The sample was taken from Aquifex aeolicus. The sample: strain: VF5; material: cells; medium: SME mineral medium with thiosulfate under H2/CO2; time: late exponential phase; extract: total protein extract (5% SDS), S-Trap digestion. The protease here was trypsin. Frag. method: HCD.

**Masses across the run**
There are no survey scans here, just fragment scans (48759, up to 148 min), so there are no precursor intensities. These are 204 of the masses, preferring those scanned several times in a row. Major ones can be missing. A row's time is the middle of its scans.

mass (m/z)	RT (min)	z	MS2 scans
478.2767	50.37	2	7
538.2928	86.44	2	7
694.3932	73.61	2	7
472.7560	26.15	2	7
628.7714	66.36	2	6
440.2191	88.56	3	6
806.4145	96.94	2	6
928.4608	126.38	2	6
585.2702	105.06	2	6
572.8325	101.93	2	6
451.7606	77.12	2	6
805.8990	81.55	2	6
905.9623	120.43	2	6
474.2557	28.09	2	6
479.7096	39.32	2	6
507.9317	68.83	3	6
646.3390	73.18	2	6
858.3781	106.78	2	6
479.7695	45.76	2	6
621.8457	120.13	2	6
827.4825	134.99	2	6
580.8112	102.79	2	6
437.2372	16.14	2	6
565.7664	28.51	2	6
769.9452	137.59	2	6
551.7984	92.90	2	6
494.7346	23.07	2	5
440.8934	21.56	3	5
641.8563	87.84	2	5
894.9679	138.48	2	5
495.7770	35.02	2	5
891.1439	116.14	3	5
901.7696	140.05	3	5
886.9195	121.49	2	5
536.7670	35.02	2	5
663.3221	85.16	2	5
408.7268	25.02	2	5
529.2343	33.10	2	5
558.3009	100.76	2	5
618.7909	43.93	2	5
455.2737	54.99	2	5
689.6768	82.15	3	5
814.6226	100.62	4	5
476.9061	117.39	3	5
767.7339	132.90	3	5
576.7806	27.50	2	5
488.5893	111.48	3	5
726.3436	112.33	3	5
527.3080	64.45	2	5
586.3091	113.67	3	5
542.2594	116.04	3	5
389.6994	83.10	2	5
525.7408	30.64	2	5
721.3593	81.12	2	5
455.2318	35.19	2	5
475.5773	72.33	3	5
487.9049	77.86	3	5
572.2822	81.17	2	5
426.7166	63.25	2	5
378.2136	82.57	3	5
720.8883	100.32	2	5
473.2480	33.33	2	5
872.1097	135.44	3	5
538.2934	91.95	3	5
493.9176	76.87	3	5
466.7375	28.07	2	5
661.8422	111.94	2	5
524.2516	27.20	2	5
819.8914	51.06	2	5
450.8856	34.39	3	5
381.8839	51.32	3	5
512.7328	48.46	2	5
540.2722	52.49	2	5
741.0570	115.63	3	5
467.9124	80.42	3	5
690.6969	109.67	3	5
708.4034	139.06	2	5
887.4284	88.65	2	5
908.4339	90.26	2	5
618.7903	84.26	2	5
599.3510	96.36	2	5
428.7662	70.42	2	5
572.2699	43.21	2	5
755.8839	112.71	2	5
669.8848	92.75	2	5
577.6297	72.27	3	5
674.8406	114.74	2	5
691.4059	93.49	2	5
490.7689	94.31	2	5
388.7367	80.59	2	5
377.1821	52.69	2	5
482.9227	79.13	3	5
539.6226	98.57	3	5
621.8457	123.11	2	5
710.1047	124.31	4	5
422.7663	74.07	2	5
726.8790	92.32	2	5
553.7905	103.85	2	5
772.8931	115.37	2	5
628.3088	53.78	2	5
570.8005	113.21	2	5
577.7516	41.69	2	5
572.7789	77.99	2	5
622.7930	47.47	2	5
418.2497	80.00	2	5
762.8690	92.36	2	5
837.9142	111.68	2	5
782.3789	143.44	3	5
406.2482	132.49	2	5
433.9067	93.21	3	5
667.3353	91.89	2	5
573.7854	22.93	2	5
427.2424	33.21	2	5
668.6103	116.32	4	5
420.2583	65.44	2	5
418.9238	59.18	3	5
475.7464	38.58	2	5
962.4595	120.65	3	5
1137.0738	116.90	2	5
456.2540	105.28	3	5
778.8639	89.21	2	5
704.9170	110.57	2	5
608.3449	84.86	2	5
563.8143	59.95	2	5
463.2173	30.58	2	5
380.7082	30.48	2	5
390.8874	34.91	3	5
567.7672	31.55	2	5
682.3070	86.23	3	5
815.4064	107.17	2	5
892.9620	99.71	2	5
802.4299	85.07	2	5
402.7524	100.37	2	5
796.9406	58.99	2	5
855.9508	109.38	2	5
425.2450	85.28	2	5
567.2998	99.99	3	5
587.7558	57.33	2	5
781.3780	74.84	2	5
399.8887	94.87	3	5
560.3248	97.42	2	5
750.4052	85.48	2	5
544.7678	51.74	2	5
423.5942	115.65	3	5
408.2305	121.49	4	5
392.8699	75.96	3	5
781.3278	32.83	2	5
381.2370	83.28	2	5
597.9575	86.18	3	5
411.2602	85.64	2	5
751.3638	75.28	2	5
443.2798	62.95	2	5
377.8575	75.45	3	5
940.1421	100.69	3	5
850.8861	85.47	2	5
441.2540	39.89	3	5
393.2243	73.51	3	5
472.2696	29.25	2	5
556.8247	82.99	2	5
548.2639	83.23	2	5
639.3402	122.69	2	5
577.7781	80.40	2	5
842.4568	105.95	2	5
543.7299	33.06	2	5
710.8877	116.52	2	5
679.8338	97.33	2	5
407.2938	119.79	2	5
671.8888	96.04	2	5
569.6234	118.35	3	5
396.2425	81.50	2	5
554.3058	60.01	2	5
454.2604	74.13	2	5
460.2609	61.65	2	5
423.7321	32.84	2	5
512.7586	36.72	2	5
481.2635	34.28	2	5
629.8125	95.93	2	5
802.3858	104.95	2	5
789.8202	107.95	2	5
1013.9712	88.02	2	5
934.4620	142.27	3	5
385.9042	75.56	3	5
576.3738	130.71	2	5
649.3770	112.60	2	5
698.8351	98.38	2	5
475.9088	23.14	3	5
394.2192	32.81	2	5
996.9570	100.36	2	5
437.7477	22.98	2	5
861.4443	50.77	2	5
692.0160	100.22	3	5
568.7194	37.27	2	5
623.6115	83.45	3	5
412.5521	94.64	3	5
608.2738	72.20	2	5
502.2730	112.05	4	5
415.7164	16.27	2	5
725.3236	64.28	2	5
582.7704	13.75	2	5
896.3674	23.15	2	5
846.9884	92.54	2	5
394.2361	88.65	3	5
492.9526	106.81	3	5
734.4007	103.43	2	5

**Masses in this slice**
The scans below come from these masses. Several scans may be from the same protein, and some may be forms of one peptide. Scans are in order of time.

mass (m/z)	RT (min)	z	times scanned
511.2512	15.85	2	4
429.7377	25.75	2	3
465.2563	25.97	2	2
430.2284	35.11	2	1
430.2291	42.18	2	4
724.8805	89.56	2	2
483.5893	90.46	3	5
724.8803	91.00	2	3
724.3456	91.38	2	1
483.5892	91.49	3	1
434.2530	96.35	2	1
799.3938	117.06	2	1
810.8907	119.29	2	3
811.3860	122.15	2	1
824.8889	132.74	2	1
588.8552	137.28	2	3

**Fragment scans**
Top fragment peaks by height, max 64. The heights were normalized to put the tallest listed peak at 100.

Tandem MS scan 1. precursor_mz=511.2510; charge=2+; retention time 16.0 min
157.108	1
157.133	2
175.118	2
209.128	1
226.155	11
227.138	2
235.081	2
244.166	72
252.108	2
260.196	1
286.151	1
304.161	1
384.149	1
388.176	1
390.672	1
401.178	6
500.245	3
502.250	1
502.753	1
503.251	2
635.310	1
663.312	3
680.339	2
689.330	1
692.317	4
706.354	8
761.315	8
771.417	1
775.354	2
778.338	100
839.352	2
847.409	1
Ranked matches:
#1 REDVYDPK, 99%
Protein: Putative carboxymethylenebutenolidase (aq_1997, O67802)
Fragment assignments:
157.108	1	?
157.133	2	?
175.118	2	?
209.128	1	?
226.155	11	y(2)-H2O
227.138	2	y(2)-NH3
235.081	2	?
244.166	72	y(2)
252.108	2	?
260.196	1	?
286.151	1	b(2)
304.161	1	?
384.149	1	b(3)-NH3
388.176	1	?
390.672	1	?
401.178	6	b(3)
500.245	3	b(4)
502.250	1	precursor-H2O^2
502.753	1	precursor-H2O^2+i
503.251	2	?
635.310	1	?
663.312	3	b(5)
680.339	2	?
689.330	1	?
692.317	4	?
706.354	8	?
761.315	8	b(6)-NH3
771.417	1	?
775.354	2	?
778.338	100	b(6)
839.352	2	?
847.409	1	?

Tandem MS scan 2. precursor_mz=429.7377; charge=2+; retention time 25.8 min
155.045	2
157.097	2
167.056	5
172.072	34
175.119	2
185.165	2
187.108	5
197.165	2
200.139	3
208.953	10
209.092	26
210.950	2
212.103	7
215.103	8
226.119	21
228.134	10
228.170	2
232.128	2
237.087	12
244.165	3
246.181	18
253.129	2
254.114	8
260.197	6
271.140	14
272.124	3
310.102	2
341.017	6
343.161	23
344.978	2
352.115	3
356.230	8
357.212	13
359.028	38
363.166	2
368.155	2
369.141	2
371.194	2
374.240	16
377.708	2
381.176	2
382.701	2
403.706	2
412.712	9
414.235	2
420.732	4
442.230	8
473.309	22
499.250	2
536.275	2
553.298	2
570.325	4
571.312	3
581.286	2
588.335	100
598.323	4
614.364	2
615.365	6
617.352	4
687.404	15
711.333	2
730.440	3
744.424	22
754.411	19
Ranked matches:
#1 NGVDVQVK, 99%
Protein: Putative carboxymethylenebutenolidase (aq_1997, O67802)
Fragment assignments:
155.045	2	b(2)-NH3
157.097	2	internal GV
167.056	5	?
172.072	34	b(2)
175.119	2	?
185.165	2	?
187.108	5	internal VD-CO
197.165	2	?
200.139	3	internal VQ-CO
208.953	10	?
209.092	26	?
210.950	2	?
212.103	7	?
215.103	8	internal VD
226.119	21	?
228.134	10	internal VQ
228.170	2	y(2)-H2O
232.128	2	?
237.087	12	?
244.165	3	?
246.181	18	y(2)
253.129	2	b(3)-H2O
254.114	8	b(3)-NH3
260.197	6	?
271.140	14	b(3)
272.124	3	internal GVD
310.102	2	?
341.017	6	?
343.161	23	internal DVQ
344.978	2	?
352.115	3	?
356.230	8	y(3)-H2O
357.212	13	y(3)-NH3
359.028	38	?
363.166	2	?
368.155	2	b(4)-H2O
369.141	2	b(4)-NH3
371.194	2	internal GVDV
374.240	16	y(3)
377.708	2	?
381.176	2	?
382.701	2	?
403.706	2	?
412.712	9	?
414.235	2	?
420.732	4	precursor-H2O^2
442.230	8	internal VDVQ
473.309	22	y(4)
499.250	2	?
536.275	2	?
553.298	2	?
570.325	4	y(5)-H2O
571.312	3	y(5)-NH3
581.286	2	?
588.335	100	y(5)
598.323	4	?
614.364	2	?
615.365	6	?
617.352	4	?
687.404	15	y(6)
711.333	2	?
730.440	3	?
744.424	22	y(7)
754.411	19	?

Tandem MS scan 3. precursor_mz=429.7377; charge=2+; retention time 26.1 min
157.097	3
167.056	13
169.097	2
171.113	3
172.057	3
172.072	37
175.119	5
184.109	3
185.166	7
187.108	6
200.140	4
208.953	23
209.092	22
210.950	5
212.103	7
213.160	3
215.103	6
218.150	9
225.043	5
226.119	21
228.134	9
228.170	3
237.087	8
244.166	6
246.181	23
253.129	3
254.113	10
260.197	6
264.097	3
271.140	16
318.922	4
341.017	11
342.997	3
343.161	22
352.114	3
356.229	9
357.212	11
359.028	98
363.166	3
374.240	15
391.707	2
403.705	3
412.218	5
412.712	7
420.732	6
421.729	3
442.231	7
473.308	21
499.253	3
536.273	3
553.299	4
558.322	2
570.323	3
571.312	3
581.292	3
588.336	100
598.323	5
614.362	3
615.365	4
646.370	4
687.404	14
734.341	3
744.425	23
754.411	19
The same precursor as scan 2 and at about the same time. Recurring here: scan 2's b(2), b(3), y(2), y(3), y(4), y(5), y(6) and y(7).
Ranked matches:
#1 NGVDVQVK, 99%
Protein: Putative carboxymethylenebutenolidase (aq_1997, O67802)
Fragment assignments:
157.097	3	internal GV
167.056	13	?
169.097	2	?
171.113	3	?
172.057	3	?
172.072	37	b(2)
175.119	5	?
184.109	3	?
185.166	7	?
187.108	6	internal VD-CO
200.140	4	internal VQ-CO
208.953	23	?
209.092	22	?
210.950	5	?
212.103	7	?
213.160	3	?
215.103	6	internal VD
218.150	9	?
225.043	5	?
226.119	21	?
228.134	9	internal VQ
228.170	3	y(2)-H2O
237.087	8	?
244.166	6	?
246.181	23	y(2)
253.129	3	b(3)-H2O
254.113	10	b(3)-NH3
260.197	6	?
264.097	3	?
271.140	16	b(3)
318.922	4	?
341.017	11	?
342.997	3	?
343.161	22	internal DVQ
352.114	3	?
356.229	9	y(3)-H2O
357.212	11	y(3)-NH3
359.028	98	?
363.166	3	?
374.240	15	y(3)
391.707	2	?
403.705	3	?
412.218	5	?
412.712	7	?
420.732	6	precursor-H2O^2
421.729	3	?
442.231	7	internal VDVQ
473.308	21	y(4)
499.253	3	?
536.273	3	?
553.299	4	?
558.322	2	?
570.323	3	y(5)-H2O
571.312	3	y(5)-NH3
581.292	3	?
588.336	100	y(5)
598.323	5	?
614.362	3	?
615.365	4	?
646.370	4	?
687.404	14	y(6)
734.341	3	?
744.425	23	y(7)
754.411	19	?

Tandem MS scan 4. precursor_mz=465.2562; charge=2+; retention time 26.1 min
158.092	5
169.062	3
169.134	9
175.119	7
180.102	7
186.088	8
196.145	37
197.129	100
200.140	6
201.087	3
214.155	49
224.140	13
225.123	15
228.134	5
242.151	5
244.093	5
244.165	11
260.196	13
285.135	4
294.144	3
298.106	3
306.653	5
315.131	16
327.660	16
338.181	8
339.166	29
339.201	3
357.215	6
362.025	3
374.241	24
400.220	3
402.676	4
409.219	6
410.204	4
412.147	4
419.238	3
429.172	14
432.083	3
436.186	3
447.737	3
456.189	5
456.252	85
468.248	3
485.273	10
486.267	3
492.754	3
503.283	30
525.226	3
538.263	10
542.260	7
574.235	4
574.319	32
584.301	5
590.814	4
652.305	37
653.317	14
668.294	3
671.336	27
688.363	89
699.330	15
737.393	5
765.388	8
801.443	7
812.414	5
Ranked matches:
#1 QINAENIK, 99%
Protein: Putative carboxymethylenebutenolidase (aq_1997, O67802)
Fragment assignments:
158.092	5	internal NA-CO
169.062	3	?
169.134	9	?
175.119	7	?
180.102	7	?
186.088	8	internal NA
196.145	37	?
197.129	100	?
200.140	6	internal IN-CO
201.087	3	internal AE
214.155	49	a(2)
224.140	13	b(2)-H2O
225.123	15	b(2)-NH3
228.134	5	internal IN
242.151	5	b(2)
244.093	5	internal EN
244.165	11	?
260.196	13	y(2)
285.135	4	?
294.144	3	?
298.106	3	?
306.653	5	?
315.131	16	internal NAE
327.660	16	?
338.181	8	b(3)-H2O
339.166	29	b(3)-NH3
339.201	3	?
357.215	6	y(3)-NH3
362.025	3	?
374.241	24	y(3)
400.220	3	?
402.676	4	?
409.219	6	b(4)-H2O
410.204	4	b(4)-NH3
412.147	4	?
419.238	3	?
429.172	14	internal NAEN
432.083	3	?
436.186	3	?
447.737	3	?
456.189	5	?
456.252	85	precursor-H2O^2
468.248	3	?
485.273	10	y(4)-H2O
486.267	3	?
492.754	3	?
503.283	30	y(4)
525.226	3	?
538.263	10	b(5)-H2O
542.260	7	?
574.235	4	?
574.319	32	y(5)
584.301	5	?
590.814	4	?
652.305	37	b(6)-H2O
653.317	14	?
668.294	3	?
671.336	27	y(6)-NH3
688.363	89	y(6)
699.330	15	?
737.393	5	?
765.388	8	b(7)-H2O
801.443	7	y(7)
812.414	5	?

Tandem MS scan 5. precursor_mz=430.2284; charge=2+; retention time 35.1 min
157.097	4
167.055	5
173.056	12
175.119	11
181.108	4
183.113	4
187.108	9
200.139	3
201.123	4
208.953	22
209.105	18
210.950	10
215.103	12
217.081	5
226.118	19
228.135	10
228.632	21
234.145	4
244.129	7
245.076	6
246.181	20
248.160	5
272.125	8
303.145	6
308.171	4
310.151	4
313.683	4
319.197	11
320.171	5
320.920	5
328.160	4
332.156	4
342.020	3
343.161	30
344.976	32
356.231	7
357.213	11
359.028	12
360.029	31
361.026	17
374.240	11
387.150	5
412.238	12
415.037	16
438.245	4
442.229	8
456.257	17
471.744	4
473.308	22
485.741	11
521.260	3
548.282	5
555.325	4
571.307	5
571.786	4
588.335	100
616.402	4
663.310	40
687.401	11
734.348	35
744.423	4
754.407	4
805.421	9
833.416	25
Against scan 2, the neutral mass is about 0.98 Da heavier. Shared peaks include that scan's y(2), y(3), y(4), y(5), y(6) and y(7). Moved by the same mass: that scan's b(2) to 173.056, b(3) to 272.125.
Ranked matches:
#1 N(+0.98)GVDVQVK, 99%
Protein: Putative carboxymethylenebutenolidase (aq_1997, O67802)
Fragment assignments:
157.097	4	?
167.055	5	?
173.056	12	b(2)
175.119	11	?
181.108	4	?
183.113	4	?
187.108	9	?
200.139	3	?
201.123	4	?
208.953	22	?
209.105	18	?
210.950	10	?
215.103	12	?
217.081	5	?
226.118	19	?
228.135	10	?
228.632	21	?
234.145	4	?
244.129	7	a(3)
245.076	6	?
246.181	20	y(2)
248.160	5	?
272.125	8	b(3)
303.145	6	?
308.171	4	?
310.151	4	?
313.683	4	?
319.197	11	?
320.171	5	?
320.920	5	?
328.160	4	?
332.156	4	?
342.020	3	?
343.161	30	internal DVQ
344.976	32	?
356.231	7	y(3)-H2O
357.213	11	y(3)-NH3
359.028	12	?
360.029	31	?
361.026	17	?
374.240	11	y(3)
387.150	5	b(4)
412.238	12	?
415.037	16	?
438.245	4	?
442.229	8	internal VDVQ
456.257	17	?
471.744	4	?
473.308	22	y(4)
485.741	11	?
521.260	3	?
548.282	5	?
555.325	4	?
571.307	5	y(5)-NH3
571.786	4	?
588.335	100	y(5)
616.402	4	?
663.310	40	?
687.401	11	y(6)
734.348	35	?
744.423	4	y(7)
754.407	4	?
805.421	9	?
833.416	25	?

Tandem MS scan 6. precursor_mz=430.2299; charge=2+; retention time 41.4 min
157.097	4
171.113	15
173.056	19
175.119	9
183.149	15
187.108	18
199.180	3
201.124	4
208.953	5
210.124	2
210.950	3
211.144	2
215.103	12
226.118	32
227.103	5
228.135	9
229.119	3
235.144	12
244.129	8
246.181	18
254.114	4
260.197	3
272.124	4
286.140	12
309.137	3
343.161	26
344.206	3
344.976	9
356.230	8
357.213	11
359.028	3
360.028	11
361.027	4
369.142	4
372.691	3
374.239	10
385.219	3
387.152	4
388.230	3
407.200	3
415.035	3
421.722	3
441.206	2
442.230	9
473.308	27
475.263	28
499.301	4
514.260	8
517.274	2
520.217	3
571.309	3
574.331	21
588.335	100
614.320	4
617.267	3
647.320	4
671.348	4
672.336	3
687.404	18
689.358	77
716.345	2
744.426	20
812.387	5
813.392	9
Same precursor as scan 5, but 6 min later. The peaks in common include scan 5's b(3), b(4), y(2), y(3), y(4), y(5), y(6) and y(7).
Ranked matches:
#1 N(+0.98)GVDVQVK, 99%
Protein: Putative carboxymethylenebutenolidase (aq_1997, O67802)
Fragment assignments:
157.097	4	?
171.113	15	?
173.056	19	b(2)
175.119	9	?
183.149	15	?
187.108	18	?
199.180	3	?
201.124	4	?
208.953	5	?
210.124	2	?
210.950	3	?
211.144	2	?
215.103	12	?
226.118	32	?
227.103	5	?
228.135	9	?
229.119	3	?
235.144	12	?
244.129	8	a(3)
246.181	18	y(2)
254.114	4	b(3)-H2O
260.197	3	?
272.124	4	b(3)
286.140	12	?
309.137	3	?
343.161	26	internal DVQ
344.206	3	y(6)^2
344.976	9	?
356.230	8	y(3)-H2O
357.213	11	y(3)-NH3
359.028	3	?
360.028	11	?
361.027	4	?
369.142	4	b(4)-H2O
372.691	3	?
374.239	10	y(3)
385.219	3	?
387.152	4	b(4)
388.230	3	?
407.200	3	?
415.035	3	?
421.722	3	?
441.206	2	?
442.230	9	internal VDVQ
473.308	27	y(4)
475.263	28	?
499.301	4	?
514.260	8	?
517.274	2	?
520.217	3	?
571.309	3	y(5)-NH3
574.331	21	?
588.335	100	y(5)
614.320	4	?
617.267	3	?
647.320	4	?
671.348	4	?
672.336	3	?
687.404	18	y(6)
689.358	77	?
716.345	2	?
744.426	20	y(7)
812.387	5	?
813.392	9	?

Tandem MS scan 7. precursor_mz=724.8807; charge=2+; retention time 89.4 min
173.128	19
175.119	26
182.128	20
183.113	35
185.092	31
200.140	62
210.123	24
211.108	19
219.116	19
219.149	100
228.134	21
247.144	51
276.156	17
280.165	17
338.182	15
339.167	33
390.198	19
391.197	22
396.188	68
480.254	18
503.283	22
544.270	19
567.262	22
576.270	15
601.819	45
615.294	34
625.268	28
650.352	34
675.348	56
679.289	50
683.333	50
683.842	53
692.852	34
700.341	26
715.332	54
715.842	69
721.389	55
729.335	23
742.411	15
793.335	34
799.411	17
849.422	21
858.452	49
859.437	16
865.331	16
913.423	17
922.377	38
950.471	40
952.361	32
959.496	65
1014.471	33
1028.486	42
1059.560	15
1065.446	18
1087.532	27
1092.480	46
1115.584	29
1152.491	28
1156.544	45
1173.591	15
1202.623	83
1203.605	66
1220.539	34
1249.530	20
Ranked matches:
#1 VFSGVTHAFLNEK, 99%
Protein: Putative carboxymethylenebutenolidase (aq_1997, O67802)
Fragment assignments:
173.128	19	?
175.119	26	?
182.128	20	?
183.113	35	?
185.092	31	?
200.140	62	?
210.123	24	?
211.108	19	?
219.116	19	?
219.149	100	a(2)
228.134	21	?
247.144	51	b(2)
276.156	17	y(2)
280.165	17	?
338.182	15	internal VTH
339.167	33	?
390.198	19	y(3)
391.197	22	b(4)
396.188	68	?
480.254	18	y(8)^2
503.283	22	y(4)
544.270	19	?
567.262	22	?
576.270	15	?
601.819	45	y(11)^2
615.294	34	?
625.268	28	?
650.352	34	y(5)
675.348	56	y(12)^2
679.289	50	?
683.333	50	?
683.842	53	?
692.852	34	?
700.341	26	?
715.332	54	?
715.842	69	?
721.389	55	y(6)
729.335	23	?
742.411	15	?
793.335	34	?
799.411	17	b(8)
849.422	21	?
858.452	49	y(7)
859.437	16	?
865.331	16	?
913.423	17	?
922.377	38	?
950.471	40	?
952.361	32	?
959.496	65	y(8)
1014.471	33	?
1028.486	42	?
1059.560	15	b(10)
1065.446	18	?
1087.532	27	?
1092.480	46	?
1115.584	29	y(10)
1152.491	28	?
1156.544	45	?
1173.591	15	?
1202.623	83	y(11)
1203.605	66	?
1220.539	34	?
1249.530	20	?
Probably mixed in: QVQGLENPM(+15.99)EMR, charge 2, m/z 724.34; its peaks: y(1) 175.119, b(2) 228.134, y(5) 679.289, y(6) 793.335, y(7) 922.377, y(9) 1092.480, y(10) 1220.539

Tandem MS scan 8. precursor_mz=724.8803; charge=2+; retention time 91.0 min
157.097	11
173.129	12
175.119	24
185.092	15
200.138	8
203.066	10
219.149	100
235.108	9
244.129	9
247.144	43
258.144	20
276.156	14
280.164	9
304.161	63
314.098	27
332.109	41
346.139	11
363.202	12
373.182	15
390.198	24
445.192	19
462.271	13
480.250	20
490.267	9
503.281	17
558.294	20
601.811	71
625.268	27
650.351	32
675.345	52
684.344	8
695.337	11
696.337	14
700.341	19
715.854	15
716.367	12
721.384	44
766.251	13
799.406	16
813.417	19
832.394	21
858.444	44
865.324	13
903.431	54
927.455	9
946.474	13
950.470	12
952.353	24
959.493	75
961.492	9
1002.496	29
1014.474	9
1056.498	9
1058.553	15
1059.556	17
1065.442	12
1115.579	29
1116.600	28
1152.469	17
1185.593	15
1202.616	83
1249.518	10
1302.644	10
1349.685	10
Same precursor as scan 7, but 2 min later. The peaks in common include scan 7's y(6), y(7), y(8), y(8)^2, y(10), y(11), y(11)^2 and y(12)^2.
Ranked matches:
#1 VFSGVTHAFLNEK, 99%
Protein: Putative carboxymethylenebutenolidase (aq_1997, O67802)
Fragment assignments:
157.097	11	internal GV
173.129	12	?
175.119	24	?
185.092	15	?
200.138	8	?
203.066	10	?
219.149	100	a(2)
235.108	9	internal FS
244.129	9	internal SGV
247.144	43	b(2)
258.144	20	y(2)-H2O
276.156	14	y(2)
280.164	9	?
304.161	63	?
314.098	27	?
332.109	41	?
346.139	11	?
363.202	12	?
373.182	15	b(4)-H2O
390.198	24	y(3)
445.192	19	?
462.271	13	a(5)
480.250	20	y(8)^2
490.267	9	b(5)
503.281	17	y(4)
558.294	20	y(10)^2
601.811	71	y(11)^2
625.268	27	?
650.351	32	y(5)
675.345	52	y(12)^2
684.344	8	?
695.337	11	?
696.337	14	?
700.341	19	?
715.854	15	?
716.367	12	precursor-NH3^2
721.384	44	y(6)
766.251	13	?
799.406	16	b(8)
813.417	19	?
832.394	21	?
858.444	44	y(7)
865.324	13	?
903.431	54	?
927.455	9	?
946.474	13	b(9)
950.470	12	?
952.353	24	?
959.493	75	y(8)
961.492	9	?
1002.496	29	?
1014.474	9	?
1056.498	9	?
1058.553	15	y(9)
1059.556	17	b(10)
1065.442	12	?
1115.579	29	y(10)
1116.600	28	?
1152.469	17	?
1185.593	15	y(11)-NH3
1202.616	83	y(11)
1249.518	10	?
1302.644	10	b(12)
1349.685	10	y(12)
Probably mixed in: DSELVAHLYDER, charge 2, m/z 723.85; its peaks: y(1) 175.119, b(2) 203.066, y(2) 304.161, b(3) 332.109, b(4) 445.192, y(5) 695.337, y(6) 832.394, y(7) 903.431, y(8) 1002.496

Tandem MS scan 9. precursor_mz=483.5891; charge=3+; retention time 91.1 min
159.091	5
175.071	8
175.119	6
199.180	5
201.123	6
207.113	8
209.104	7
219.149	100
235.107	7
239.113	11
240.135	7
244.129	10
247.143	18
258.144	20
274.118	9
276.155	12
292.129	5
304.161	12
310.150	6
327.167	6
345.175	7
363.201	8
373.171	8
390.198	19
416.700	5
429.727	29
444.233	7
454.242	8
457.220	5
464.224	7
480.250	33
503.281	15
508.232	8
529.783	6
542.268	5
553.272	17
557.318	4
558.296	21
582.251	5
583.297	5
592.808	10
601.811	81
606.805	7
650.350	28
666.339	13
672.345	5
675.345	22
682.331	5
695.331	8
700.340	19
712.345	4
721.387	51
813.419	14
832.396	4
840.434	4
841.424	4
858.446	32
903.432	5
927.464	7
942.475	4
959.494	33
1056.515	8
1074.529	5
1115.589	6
Same neutral mass as scan 8, in a different charge state and at about the same time. Shared peaks include that scan's y(6), y(7), y(8), y(8)^2, y(10), y(10)^2, y(11)^2 and y(12)^2.
Ranked matches:
#1 VFSGVTHAFLNEK, 99%
Protein: Putative carboxymethylenebutenolidase (aq_1997, O67802)
Fragment assignments:
159.091	5	?
175.071	8	?
175.119	6	?
199.180	5	?
201.123	6	internal VT
207.113	8	internal FS-CO
209.104	7	internal HA
219.149	100	a(2)
235.107	7	internal FS
239.113	11	internal TH
240.135	7	?
244.129	10	internal SGV
247.143	18	b(2)
258.144	20	y(2)-H2O
274.118	9	internal FSG-H2O
276.155	12	y(2)
292.129	5	internal FSG
304.161	12	?
310.150	6	internal THA
327.167	6	?
345.175	7	internal SGVT
363.201	8	?
373.171	8	y(3)-NH3
390.198	19	y(3)
416.700	5	?
429.727	29	y(7)^2
444.233	7	?
454.242	8	?
457.220	5	internal THAF
464.224	7	?
480.250	33	y(8)^2
503.281	15	y(4)
508.232	8	?
529.783	6	y(9)^2
542.268	5	?
553.272	17	?
557.318	4	?
558.296	21	y(10)^2
582.251	5	?
583.297	5	?
592.808	10	y(11)-H2O^2
601.811	81	y(11)^2
606.805	7	?
650.350	28	y(5)
666.339	13	y(12)-H2O^2
672.345	5	?
675.345	22	y(12)^2
682.331	5	?
695.331	8	?
700.340	19	?
712.345	4	?
721.387	51	y(6)
813.419	14	?
832.396	4	?
840.434	4	y(7)-H2O
841.424	4	y(7)-NH3
858.446	32	y(7)
903.432	5	?
927.464	7	?
942.475	4	y(8)-NH3
959.494	33	y(8)
1056.515	8	?
1074.529	5	?
1115.589	6	y(10)

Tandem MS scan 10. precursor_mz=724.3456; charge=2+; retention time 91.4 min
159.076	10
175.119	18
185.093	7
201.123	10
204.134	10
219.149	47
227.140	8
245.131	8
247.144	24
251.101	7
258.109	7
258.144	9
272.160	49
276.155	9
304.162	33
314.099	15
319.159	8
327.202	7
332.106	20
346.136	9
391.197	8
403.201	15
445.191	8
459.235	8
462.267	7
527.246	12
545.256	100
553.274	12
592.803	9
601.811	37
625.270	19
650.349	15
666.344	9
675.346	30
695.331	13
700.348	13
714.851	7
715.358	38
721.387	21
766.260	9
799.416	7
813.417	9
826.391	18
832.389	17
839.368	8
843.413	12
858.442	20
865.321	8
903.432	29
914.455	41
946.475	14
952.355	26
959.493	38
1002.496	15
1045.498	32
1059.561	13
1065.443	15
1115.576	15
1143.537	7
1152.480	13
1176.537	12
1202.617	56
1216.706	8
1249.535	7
Ranked matches: none found
Seems to contain ions of: VFSGVTHAFLNEK, charge 2, m/z 724.88; its peaks: b(2) 247.144, y(2) 276.155, b(4) 391.197, y(5) 650.349, y(6) 721.387, y(7) 858.442, b(9) 946.475, y(8) 959.493, b(10) 1059.561, y(11) 1202.617

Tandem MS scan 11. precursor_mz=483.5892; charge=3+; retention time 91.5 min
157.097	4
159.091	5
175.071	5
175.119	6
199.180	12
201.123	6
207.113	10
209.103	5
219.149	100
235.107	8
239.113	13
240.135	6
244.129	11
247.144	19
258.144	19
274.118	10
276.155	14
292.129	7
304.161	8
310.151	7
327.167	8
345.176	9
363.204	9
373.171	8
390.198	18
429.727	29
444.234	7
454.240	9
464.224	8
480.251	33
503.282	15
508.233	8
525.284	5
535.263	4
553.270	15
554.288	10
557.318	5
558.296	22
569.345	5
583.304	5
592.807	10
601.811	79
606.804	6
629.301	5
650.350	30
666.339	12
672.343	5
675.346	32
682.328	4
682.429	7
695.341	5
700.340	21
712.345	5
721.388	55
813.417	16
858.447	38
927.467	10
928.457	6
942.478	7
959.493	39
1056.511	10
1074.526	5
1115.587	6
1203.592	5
The same neutral mass as scan 8, in a different charge state and at about the same time. The peaks in common include that scan's y(6), y(7), y(8), y(8)^2, y(10), y(10)^2, y(11)^2 and y(12)^2.
Ranked matches:
#1 VFSGVTHAFLNEK, 99%
Protein: Putative carboxymethylenebutenolidase (aq_1997, O67802)
Fragment assignments:
157.097	4	internal GV
159.091	5	?
175.071	5	?
175.119	6	?
199.180	12	?
201.123	6	internal VT
207.113	10	internal FS-CO
209.103	5	internal HA
219.149	100	a(2)
235.107	8	internal FS
239.113	13	internal TH
240.135	6	?
244.129	11	internal SGV
247.144	19	b(2)
258.144	19	y(2)-H2O
274.118	10	internal FSG-H2O
276.155	14	y(2)
292.129	7	internal FSG
304.161	8	?
310.151	7	internal THA
327.167	8	?
345.176	9	internal SGVT
363.204	9	?
373.171	8	y(3)-NH3
390.198	18	y(3)
429.727	29	y(7)^2
444.234	7	?
454.240	9	?
464.224	8	?
480.251	33	y(8)^2
503.282	15	y(4)
508.233	8	?
525.284	5	?
535.263	4	?
553.270	15	?
554.288	10	?
557.318	5	?
558.296	22	y(10)^2
569.345	5	?
583.304	5	?
592.807	10	y(11)-H2O^2
601.811	79	y(11)^2
606.804	6	?
629.301	5	?
650.350	30	y(5)
666.339	12	y(12)-H2O^2
672.343	5	?
675.346	32	y(12)^2
682.328	4	?
682.429	7	?
695.341	5	?
700.340	21	?
712.345	5	?
721.388	55	y(6)
813.417	16	?
858.447	38	y(7)
927.467	10	?
928.457	6	?
942.478	7	?
959.493	39	y(8)
1056.511	10	?
1074.526	5	?
1115.587	6	y(10)
1203.592	5	?

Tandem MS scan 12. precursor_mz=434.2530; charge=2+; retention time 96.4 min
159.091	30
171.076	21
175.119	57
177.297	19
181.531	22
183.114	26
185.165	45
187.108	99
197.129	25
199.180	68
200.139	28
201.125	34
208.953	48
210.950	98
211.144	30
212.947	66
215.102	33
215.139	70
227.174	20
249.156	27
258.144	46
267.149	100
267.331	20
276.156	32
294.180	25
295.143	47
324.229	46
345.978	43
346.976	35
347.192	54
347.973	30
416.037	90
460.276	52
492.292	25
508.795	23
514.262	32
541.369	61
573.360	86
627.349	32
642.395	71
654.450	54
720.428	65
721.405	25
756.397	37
Ranked matches:
#1 FFILAEK, 99%
Protein: Putative carboxymethylenebutenolidase (aq_1997, O67802)
Fragment assignments:
159.091	30	?
171.076	21	?
175.119	57	?
177.297	19	?
181.531	22	?
183.114	26	?
185.165	45	?
187.108	99	?
197.129	25	?
199.180	68	?
200.139	28	?
201.125	34	?
208.953	48	?
210.950	98	?
211.144	30	?
212.947	66	?
215.102	33	?
215.139	70	?
227.174	20	?
249.156	27	?
258.144	46	y(2)-H2O
267.149	100	a(2)
267.331	20	?
276.156	32	y(2)
294.180	25	?
295.143	47	b(2)
324.229	46	?
345.978	43	?
346.976	35	?
347.192	54	y(3)
347.973	30	?
416.037	90	?
460.276	52	y(4)
492.292	25	?
508.795	23	?
514.262	32	?
541.369	61	?
573.360	86	y(5)
627.349	32	?
642.395	71	?
654.450	54	?
720.428	65	y(6)
721.405	25	?
756.397	37	?

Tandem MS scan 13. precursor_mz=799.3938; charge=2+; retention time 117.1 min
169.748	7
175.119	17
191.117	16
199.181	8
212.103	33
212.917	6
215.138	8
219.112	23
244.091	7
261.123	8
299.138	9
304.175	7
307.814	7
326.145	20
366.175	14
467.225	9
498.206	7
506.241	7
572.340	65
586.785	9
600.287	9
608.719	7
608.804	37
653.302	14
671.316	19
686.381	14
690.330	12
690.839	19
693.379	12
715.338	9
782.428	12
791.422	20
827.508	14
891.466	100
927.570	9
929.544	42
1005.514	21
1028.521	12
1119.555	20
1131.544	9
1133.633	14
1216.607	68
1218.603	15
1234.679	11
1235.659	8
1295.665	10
Ranked matches: no reliable match

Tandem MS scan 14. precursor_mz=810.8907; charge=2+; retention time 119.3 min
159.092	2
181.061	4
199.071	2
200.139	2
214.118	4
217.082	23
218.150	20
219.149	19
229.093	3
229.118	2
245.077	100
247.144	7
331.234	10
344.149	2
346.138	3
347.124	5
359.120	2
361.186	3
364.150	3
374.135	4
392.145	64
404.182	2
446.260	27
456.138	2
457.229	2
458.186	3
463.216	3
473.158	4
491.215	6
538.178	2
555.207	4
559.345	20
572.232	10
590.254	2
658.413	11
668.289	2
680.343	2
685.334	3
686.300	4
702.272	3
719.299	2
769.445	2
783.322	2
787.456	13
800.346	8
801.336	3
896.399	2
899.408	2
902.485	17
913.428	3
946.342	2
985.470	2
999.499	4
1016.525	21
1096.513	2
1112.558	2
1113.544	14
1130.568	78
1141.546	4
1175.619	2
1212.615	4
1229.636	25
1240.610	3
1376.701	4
Ranked matches:
#1 DEFVNNDEVIDIAK, 99%
Protein: Putative carboxymethylenebutenolidase (aq_1997, O67802)
Fragment assignments:
159.092	2	?
181.061	4	?
199.071	2	?
200.139	2	y(2)-H2O
214.118	4	internal VN
217.082	23	a(2)
218.150	20	y(2)
219.149	19	internal FV-CO
229.093	3	internal NN
229.118	2	internal EV
245.077	100	b(2)
247.144	7	internal FV
331.234	10	y(3)
344.149	2	?
346.138	3	?
347.124	5	?
359.120	2	internal NDE
361.186	3	internal FVN
364.150	3	a(3)
374.135	4	b(3)-H2O
392.145	64	b(3)
404.182	2	?
446.260	27	y(4)
456.138	2	?
457.229	2	internal DEVI
458.186	3	internal NDEV
463.216	3	a(4)
473.158	4	?
491.215	6	b(4)
538.178	2	?
555.207	4	?
559.345	20	y(5)
572.232	10	?
590.254	2	?
658.413	11	y(6)
668.289	2	?
680.343	2	y(12)-NH3^2
685.334	3	?
686.300	4	?
702.272	3	b(6)-NH3
719.299	2	b(6)
769.445	2	y(7)-H2O
783.322	2	?
787.456	13	y(7)
800.346	8	?
801.336	3	?
896.399	2	?
899.408	2	?
902.485	17	y(8)
913.428	3	?
946.342	2	b(8)-NH3
985.470	2	?
999.499	4	y(9)-NH3
1016.525	21	y(9)
1096.513	2	?
1112.558	2	y(10)-H2O
1113.544	14	y(10)-NH3
1130.568	78	y(10)
1141.546	4	?
1175.619	2	?
1212.615	4	y(11)-NH3
1229.636	25	y(11)
1240.610	3	?
1376.701	4	y(12)

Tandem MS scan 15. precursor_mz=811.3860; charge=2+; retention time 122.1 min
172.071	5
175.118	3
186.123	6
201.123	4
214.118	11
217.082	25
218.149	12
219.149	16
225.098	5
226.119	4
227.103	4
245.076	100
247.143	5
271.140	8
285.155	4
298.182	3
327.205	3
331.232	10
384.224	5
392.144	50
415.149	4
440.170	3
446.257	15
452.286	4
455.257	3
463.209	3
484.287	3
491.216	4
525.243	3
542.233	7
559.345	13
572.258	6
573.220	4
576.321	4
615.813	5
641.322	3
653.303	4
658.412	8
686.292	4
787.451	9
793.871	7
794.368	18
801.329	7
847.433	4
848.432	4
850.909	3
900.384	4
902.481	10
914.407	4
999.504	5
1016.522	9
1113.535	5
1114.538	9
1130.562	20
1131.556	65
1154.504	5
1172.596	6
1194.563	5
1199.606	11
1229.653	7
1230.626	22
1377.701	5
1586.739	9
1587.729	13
Against scan 14, this peptide measures about 0.99 Da heavier. The peaks in common include scan 14's y(2), y(3), y(4), y(5), y(6), y(7), y(8) and y(9). Shifted by that mass: that scan's y(10) to 1131.556, y(11) to 1230.626, y(12) to 1377.701.
Ranked matches:
#1 DEFVN(+0.98)NDEVIDIAK, 98%
Protein: Putative carboxymethylenebutenolidase (aq_1997, O67802)
Fragment assignments:
172.071	5	?
175.118	3	?
186.123	6	?
201.123	4	y(2)-NH3
214.118	11	?
217.082	25	a(2)
218.149	12	y(2)
219.149	16	internal FV-CO
225.098	5	?
226.119	4	?
227.103	4	?
245.076	100	b(2)
247.143	5	internal FV
271.140	8	?
285.155	4	?
298.182	3	?
327.205	3	?
331.232	10	y(3)
384.224	5	?
392.144	50	b(3)
415.149	4	?
440.170	3	?
446.257	15	y(4)
452.286	4	?
455.257	3	?
463.209	3	?
484.287	3	?
491.216	4	b(4)
525.243	3	?
542.233	7	?
559.345	13	y(5)
572.258	6	?
573.220	4	?
576.321	4	?
615.813	5	y(11)^2
641.322	3	?
653.303	4	?
658.412	8	y(6)
686.292	4	?
787.451	9	y(7)
793.871	7	?
794.368	18	?
801.329	7	?
847.433	4	?
848.432	4	?
850.909	3	?
900.384	4	?
902.481	10	y(8)
914.407	4	?
999.504	5	y(9)-NH3
1016.522	9	y(9)
1113.535	5	y(10)-H2O
1114.538	9	y(10)-NH3
1130.562	20	?
1131.556	65	y(10)
1154.504	5	?
1172.596	6	?
1194.563	5	?
1199.606	11	?
1229.653	7	?
1230.626	22	y(11)
1377.701	5	y(12)
1586.739	9	?
1587.729	13	?

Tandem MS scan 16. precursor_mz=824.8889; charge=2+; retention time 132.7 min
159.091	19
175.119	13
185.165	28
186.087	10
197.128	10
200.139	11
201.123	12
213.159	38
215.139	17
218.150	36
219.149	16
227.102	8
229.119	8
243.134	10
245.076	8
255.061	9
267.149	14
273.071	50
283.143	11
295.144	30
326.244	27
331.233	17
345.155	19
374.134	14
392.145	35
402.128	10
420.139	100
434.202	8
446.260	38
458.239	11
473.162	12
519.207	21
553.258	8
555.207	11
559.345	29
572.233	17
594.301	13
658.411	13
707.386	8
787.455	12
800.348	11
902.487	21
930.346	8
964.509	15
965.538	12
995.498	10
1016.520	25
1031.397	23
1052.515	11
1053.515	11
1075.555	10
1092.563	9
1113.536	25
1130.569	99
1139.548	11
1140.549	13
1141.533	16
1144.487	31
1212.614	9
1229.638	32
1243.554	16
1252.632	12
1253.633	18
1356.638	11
Compared with scan 14, the neutral mass is about 28.00 Da heavier. The peaks in common include scan 14's y(4), y(5), y(6), y(7), y(8), y(9), y(10) and y(11). Shifted by that mass: scan 14's b(2) to 273.071, b(3) to 420.139, b(4) to 519.207.
Ranked matches:
#1 (+27.99)-DEFVNNDEVIDIAK, 90%
Protein: Putative carboxymethylenebutenolidase (aq_1997, O67802)
Fragment assignments:
159.091	19	?
175.119	13	?
185.165	28	internal VI-CO
186.087	10	?
197.128	10	?
200.139	11	y(2)-H2O
201.123	12	y(2)-NH3
213.159	38	internal VI
215.139	17	?
218.150	36	y(2)
219.149	16	?
227.102	8	?
229.119	8	internal EV
243.134	10	?
245.076	8	a(2)
255.061	9	b(2)-H2O
267.149	14	?
273.071	50	b(2)
283.143	11	?
295.144	30	?
326.244	27	?
331.233	17	y(3)
345.155	19	?
374.134	14	?
392.145	35	a(3)
402.128	10	b(3)-H2O
420.139	100	b(3)
434.202	8	?
446.260	38	y(4)
458.239	11	?
473.162	12	internal NNDE
519.207	21	b(4)
553.258	8	?
555.207	11	?
559.345	29	y(5)
572.233	17	?
594.301	13	?
658.411	13	y(6)
707.386	8	?
787.455	12	y(7)
800.348	11	?
902.487	21	y(8)
930.346	8	?
964.509	15	?
965.538	12	?
995.498	10	?
1016.520	25	y(9)
1031.397	23	?
1052.515	11	?
1053.515	11	?
1075.555	10	?
1092.563	9	?
1113.536	25	y(10)-NH3
1130.569	99	y(10)
1139.548	11	?
1140.549	13	?
1141.533	16	?
1144.487	31	?
1212.614	9	y(11)-NH3
1229.638	32	y(11)
1243.554	16	?
1252.632	12	?
1253.633	18	?
1356.638	11	?

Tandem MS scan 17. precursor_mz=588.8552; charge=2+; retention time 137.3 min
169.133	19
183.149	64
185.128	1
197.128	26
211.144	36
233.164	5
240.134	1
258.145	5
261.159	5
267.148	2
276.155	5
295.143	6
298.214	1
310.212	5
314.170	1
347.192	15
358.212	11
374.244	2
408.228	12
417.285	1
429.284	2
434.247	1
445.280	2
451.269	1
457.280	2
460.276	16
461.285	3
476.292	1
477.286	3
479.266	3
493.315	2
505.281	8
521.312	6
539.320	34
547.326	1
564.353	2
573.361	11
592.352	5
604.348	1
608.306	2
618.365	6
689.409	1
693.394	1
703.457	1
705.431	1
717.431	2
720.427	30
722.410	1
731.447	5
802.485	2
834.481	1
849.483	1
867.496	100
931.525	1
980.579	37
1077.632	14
Compared with scan 12, the neutral mass is about 309.20 Da heavier. Recurring here: that scan's y(2), y(3), y(4), y(5) and y(6). Shifted by that mass: that scan's b(2) to 604.348 (b(5) here).
Ranked matches:
#1 VPIFFILAEK, 99%
Protein: Putative carboxymethylenebutenolidase (aq_1997, O67802)
Fragment assignments:
169.133	19	a(2)
183.149	64	internal PI-CO
185.128	1	internal LA
197.128	26	b(2)
211.144	36	internal PI
233.164	5	internal IF-CO
240.134	1	?
258.145	5	y(2)-H2O
261.159	5	internal IF
267.148	2	internal FF-CO
276.155	5	y(2)
295.143	6	internal FF
298.214	1	internal ILA
310.212	5	b(3)
314.170	1	internal LAE
347.192	15	y(3)
358.212	11	internal PIF
374.244	2	internal FIL
408.228	12	internal IFF
417.285	1	?
429.284	2	a(4)
434.247	1	y(7)^2
445.280	2	internal FILA
451.269	1	?
457.280	2	b(4)
460.276	16	y(4)
461.285	3	?
476.292	1	?
477.286	3	?
479.266	3	?
493.315	2	?
505.281	8	internal PIFF
521.312	6	internal IFFI
539.320	34	y(9)^2
547.326	1	?
564.353	2	?
573.361	11	y(5)
592.352	5	?
604.348	1	b(5)
608.306	2	?
618.365	6	internal PIFFI
689.409	1	?
693.394	1	?
703.457	1	?
705.431	1	?
717.431	2	b(6)
720.427	30	y(6)
722.410	1	?
731.447	5	internal PIFFIL
802.485	2	?
834.481	1	?
849.483	1	y(7)-H2O
867.496	100	y(7)
931.525	1	?
980.579	37	y(8)
1077.632	14	y(9)

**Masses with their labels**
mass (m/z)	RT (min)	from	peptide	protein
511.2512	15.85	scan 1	REDVYDPK	aq_1997
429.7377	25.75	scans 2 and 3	NGVDVQVK	aq_1997
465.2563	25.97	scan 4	QINAENIK	aq_1997
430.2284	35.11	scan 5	N(+0.98)GVDVQVK	aq_1997
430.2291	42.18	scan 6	N(+0.98)GVDVQVK	aq_1997
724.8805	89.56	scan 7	VFSGVTHAFLNEK	aq_1997
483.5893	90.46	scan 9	VFSGVTHAFLNEK	aq_1997
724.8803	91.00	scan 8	VFSGVTHAFLNEK	aq_1997
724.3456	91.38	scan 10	unknown	-
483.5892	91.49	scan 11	VFSGVTHAFLNEK	aq_1997
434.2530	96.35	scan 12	FFILAEK	aq_1997
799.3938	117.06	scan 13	unknown	-
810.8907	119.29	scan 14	DEFVNNDEVIDIAK	aq_1997
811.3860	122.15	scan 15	DEFVN(+0.98)NDEVIDIAK	aq_1997
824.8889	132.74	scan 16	(+27.99)-DEFVNNDEVIDIAK	aq_1997
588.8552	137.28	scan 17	VPIFFILAEK	aq_1997

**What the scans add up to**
- Scans 1, 2, 3, 4, 5, 6, 7, 8, 9, 11, 12, 14, 15, 16 and 17: 7 peptides of Putative carboxymethylenebutenolidase (aq_1997, O67802). These scans cover residues 149-180 and 185-213 of its 231 residues.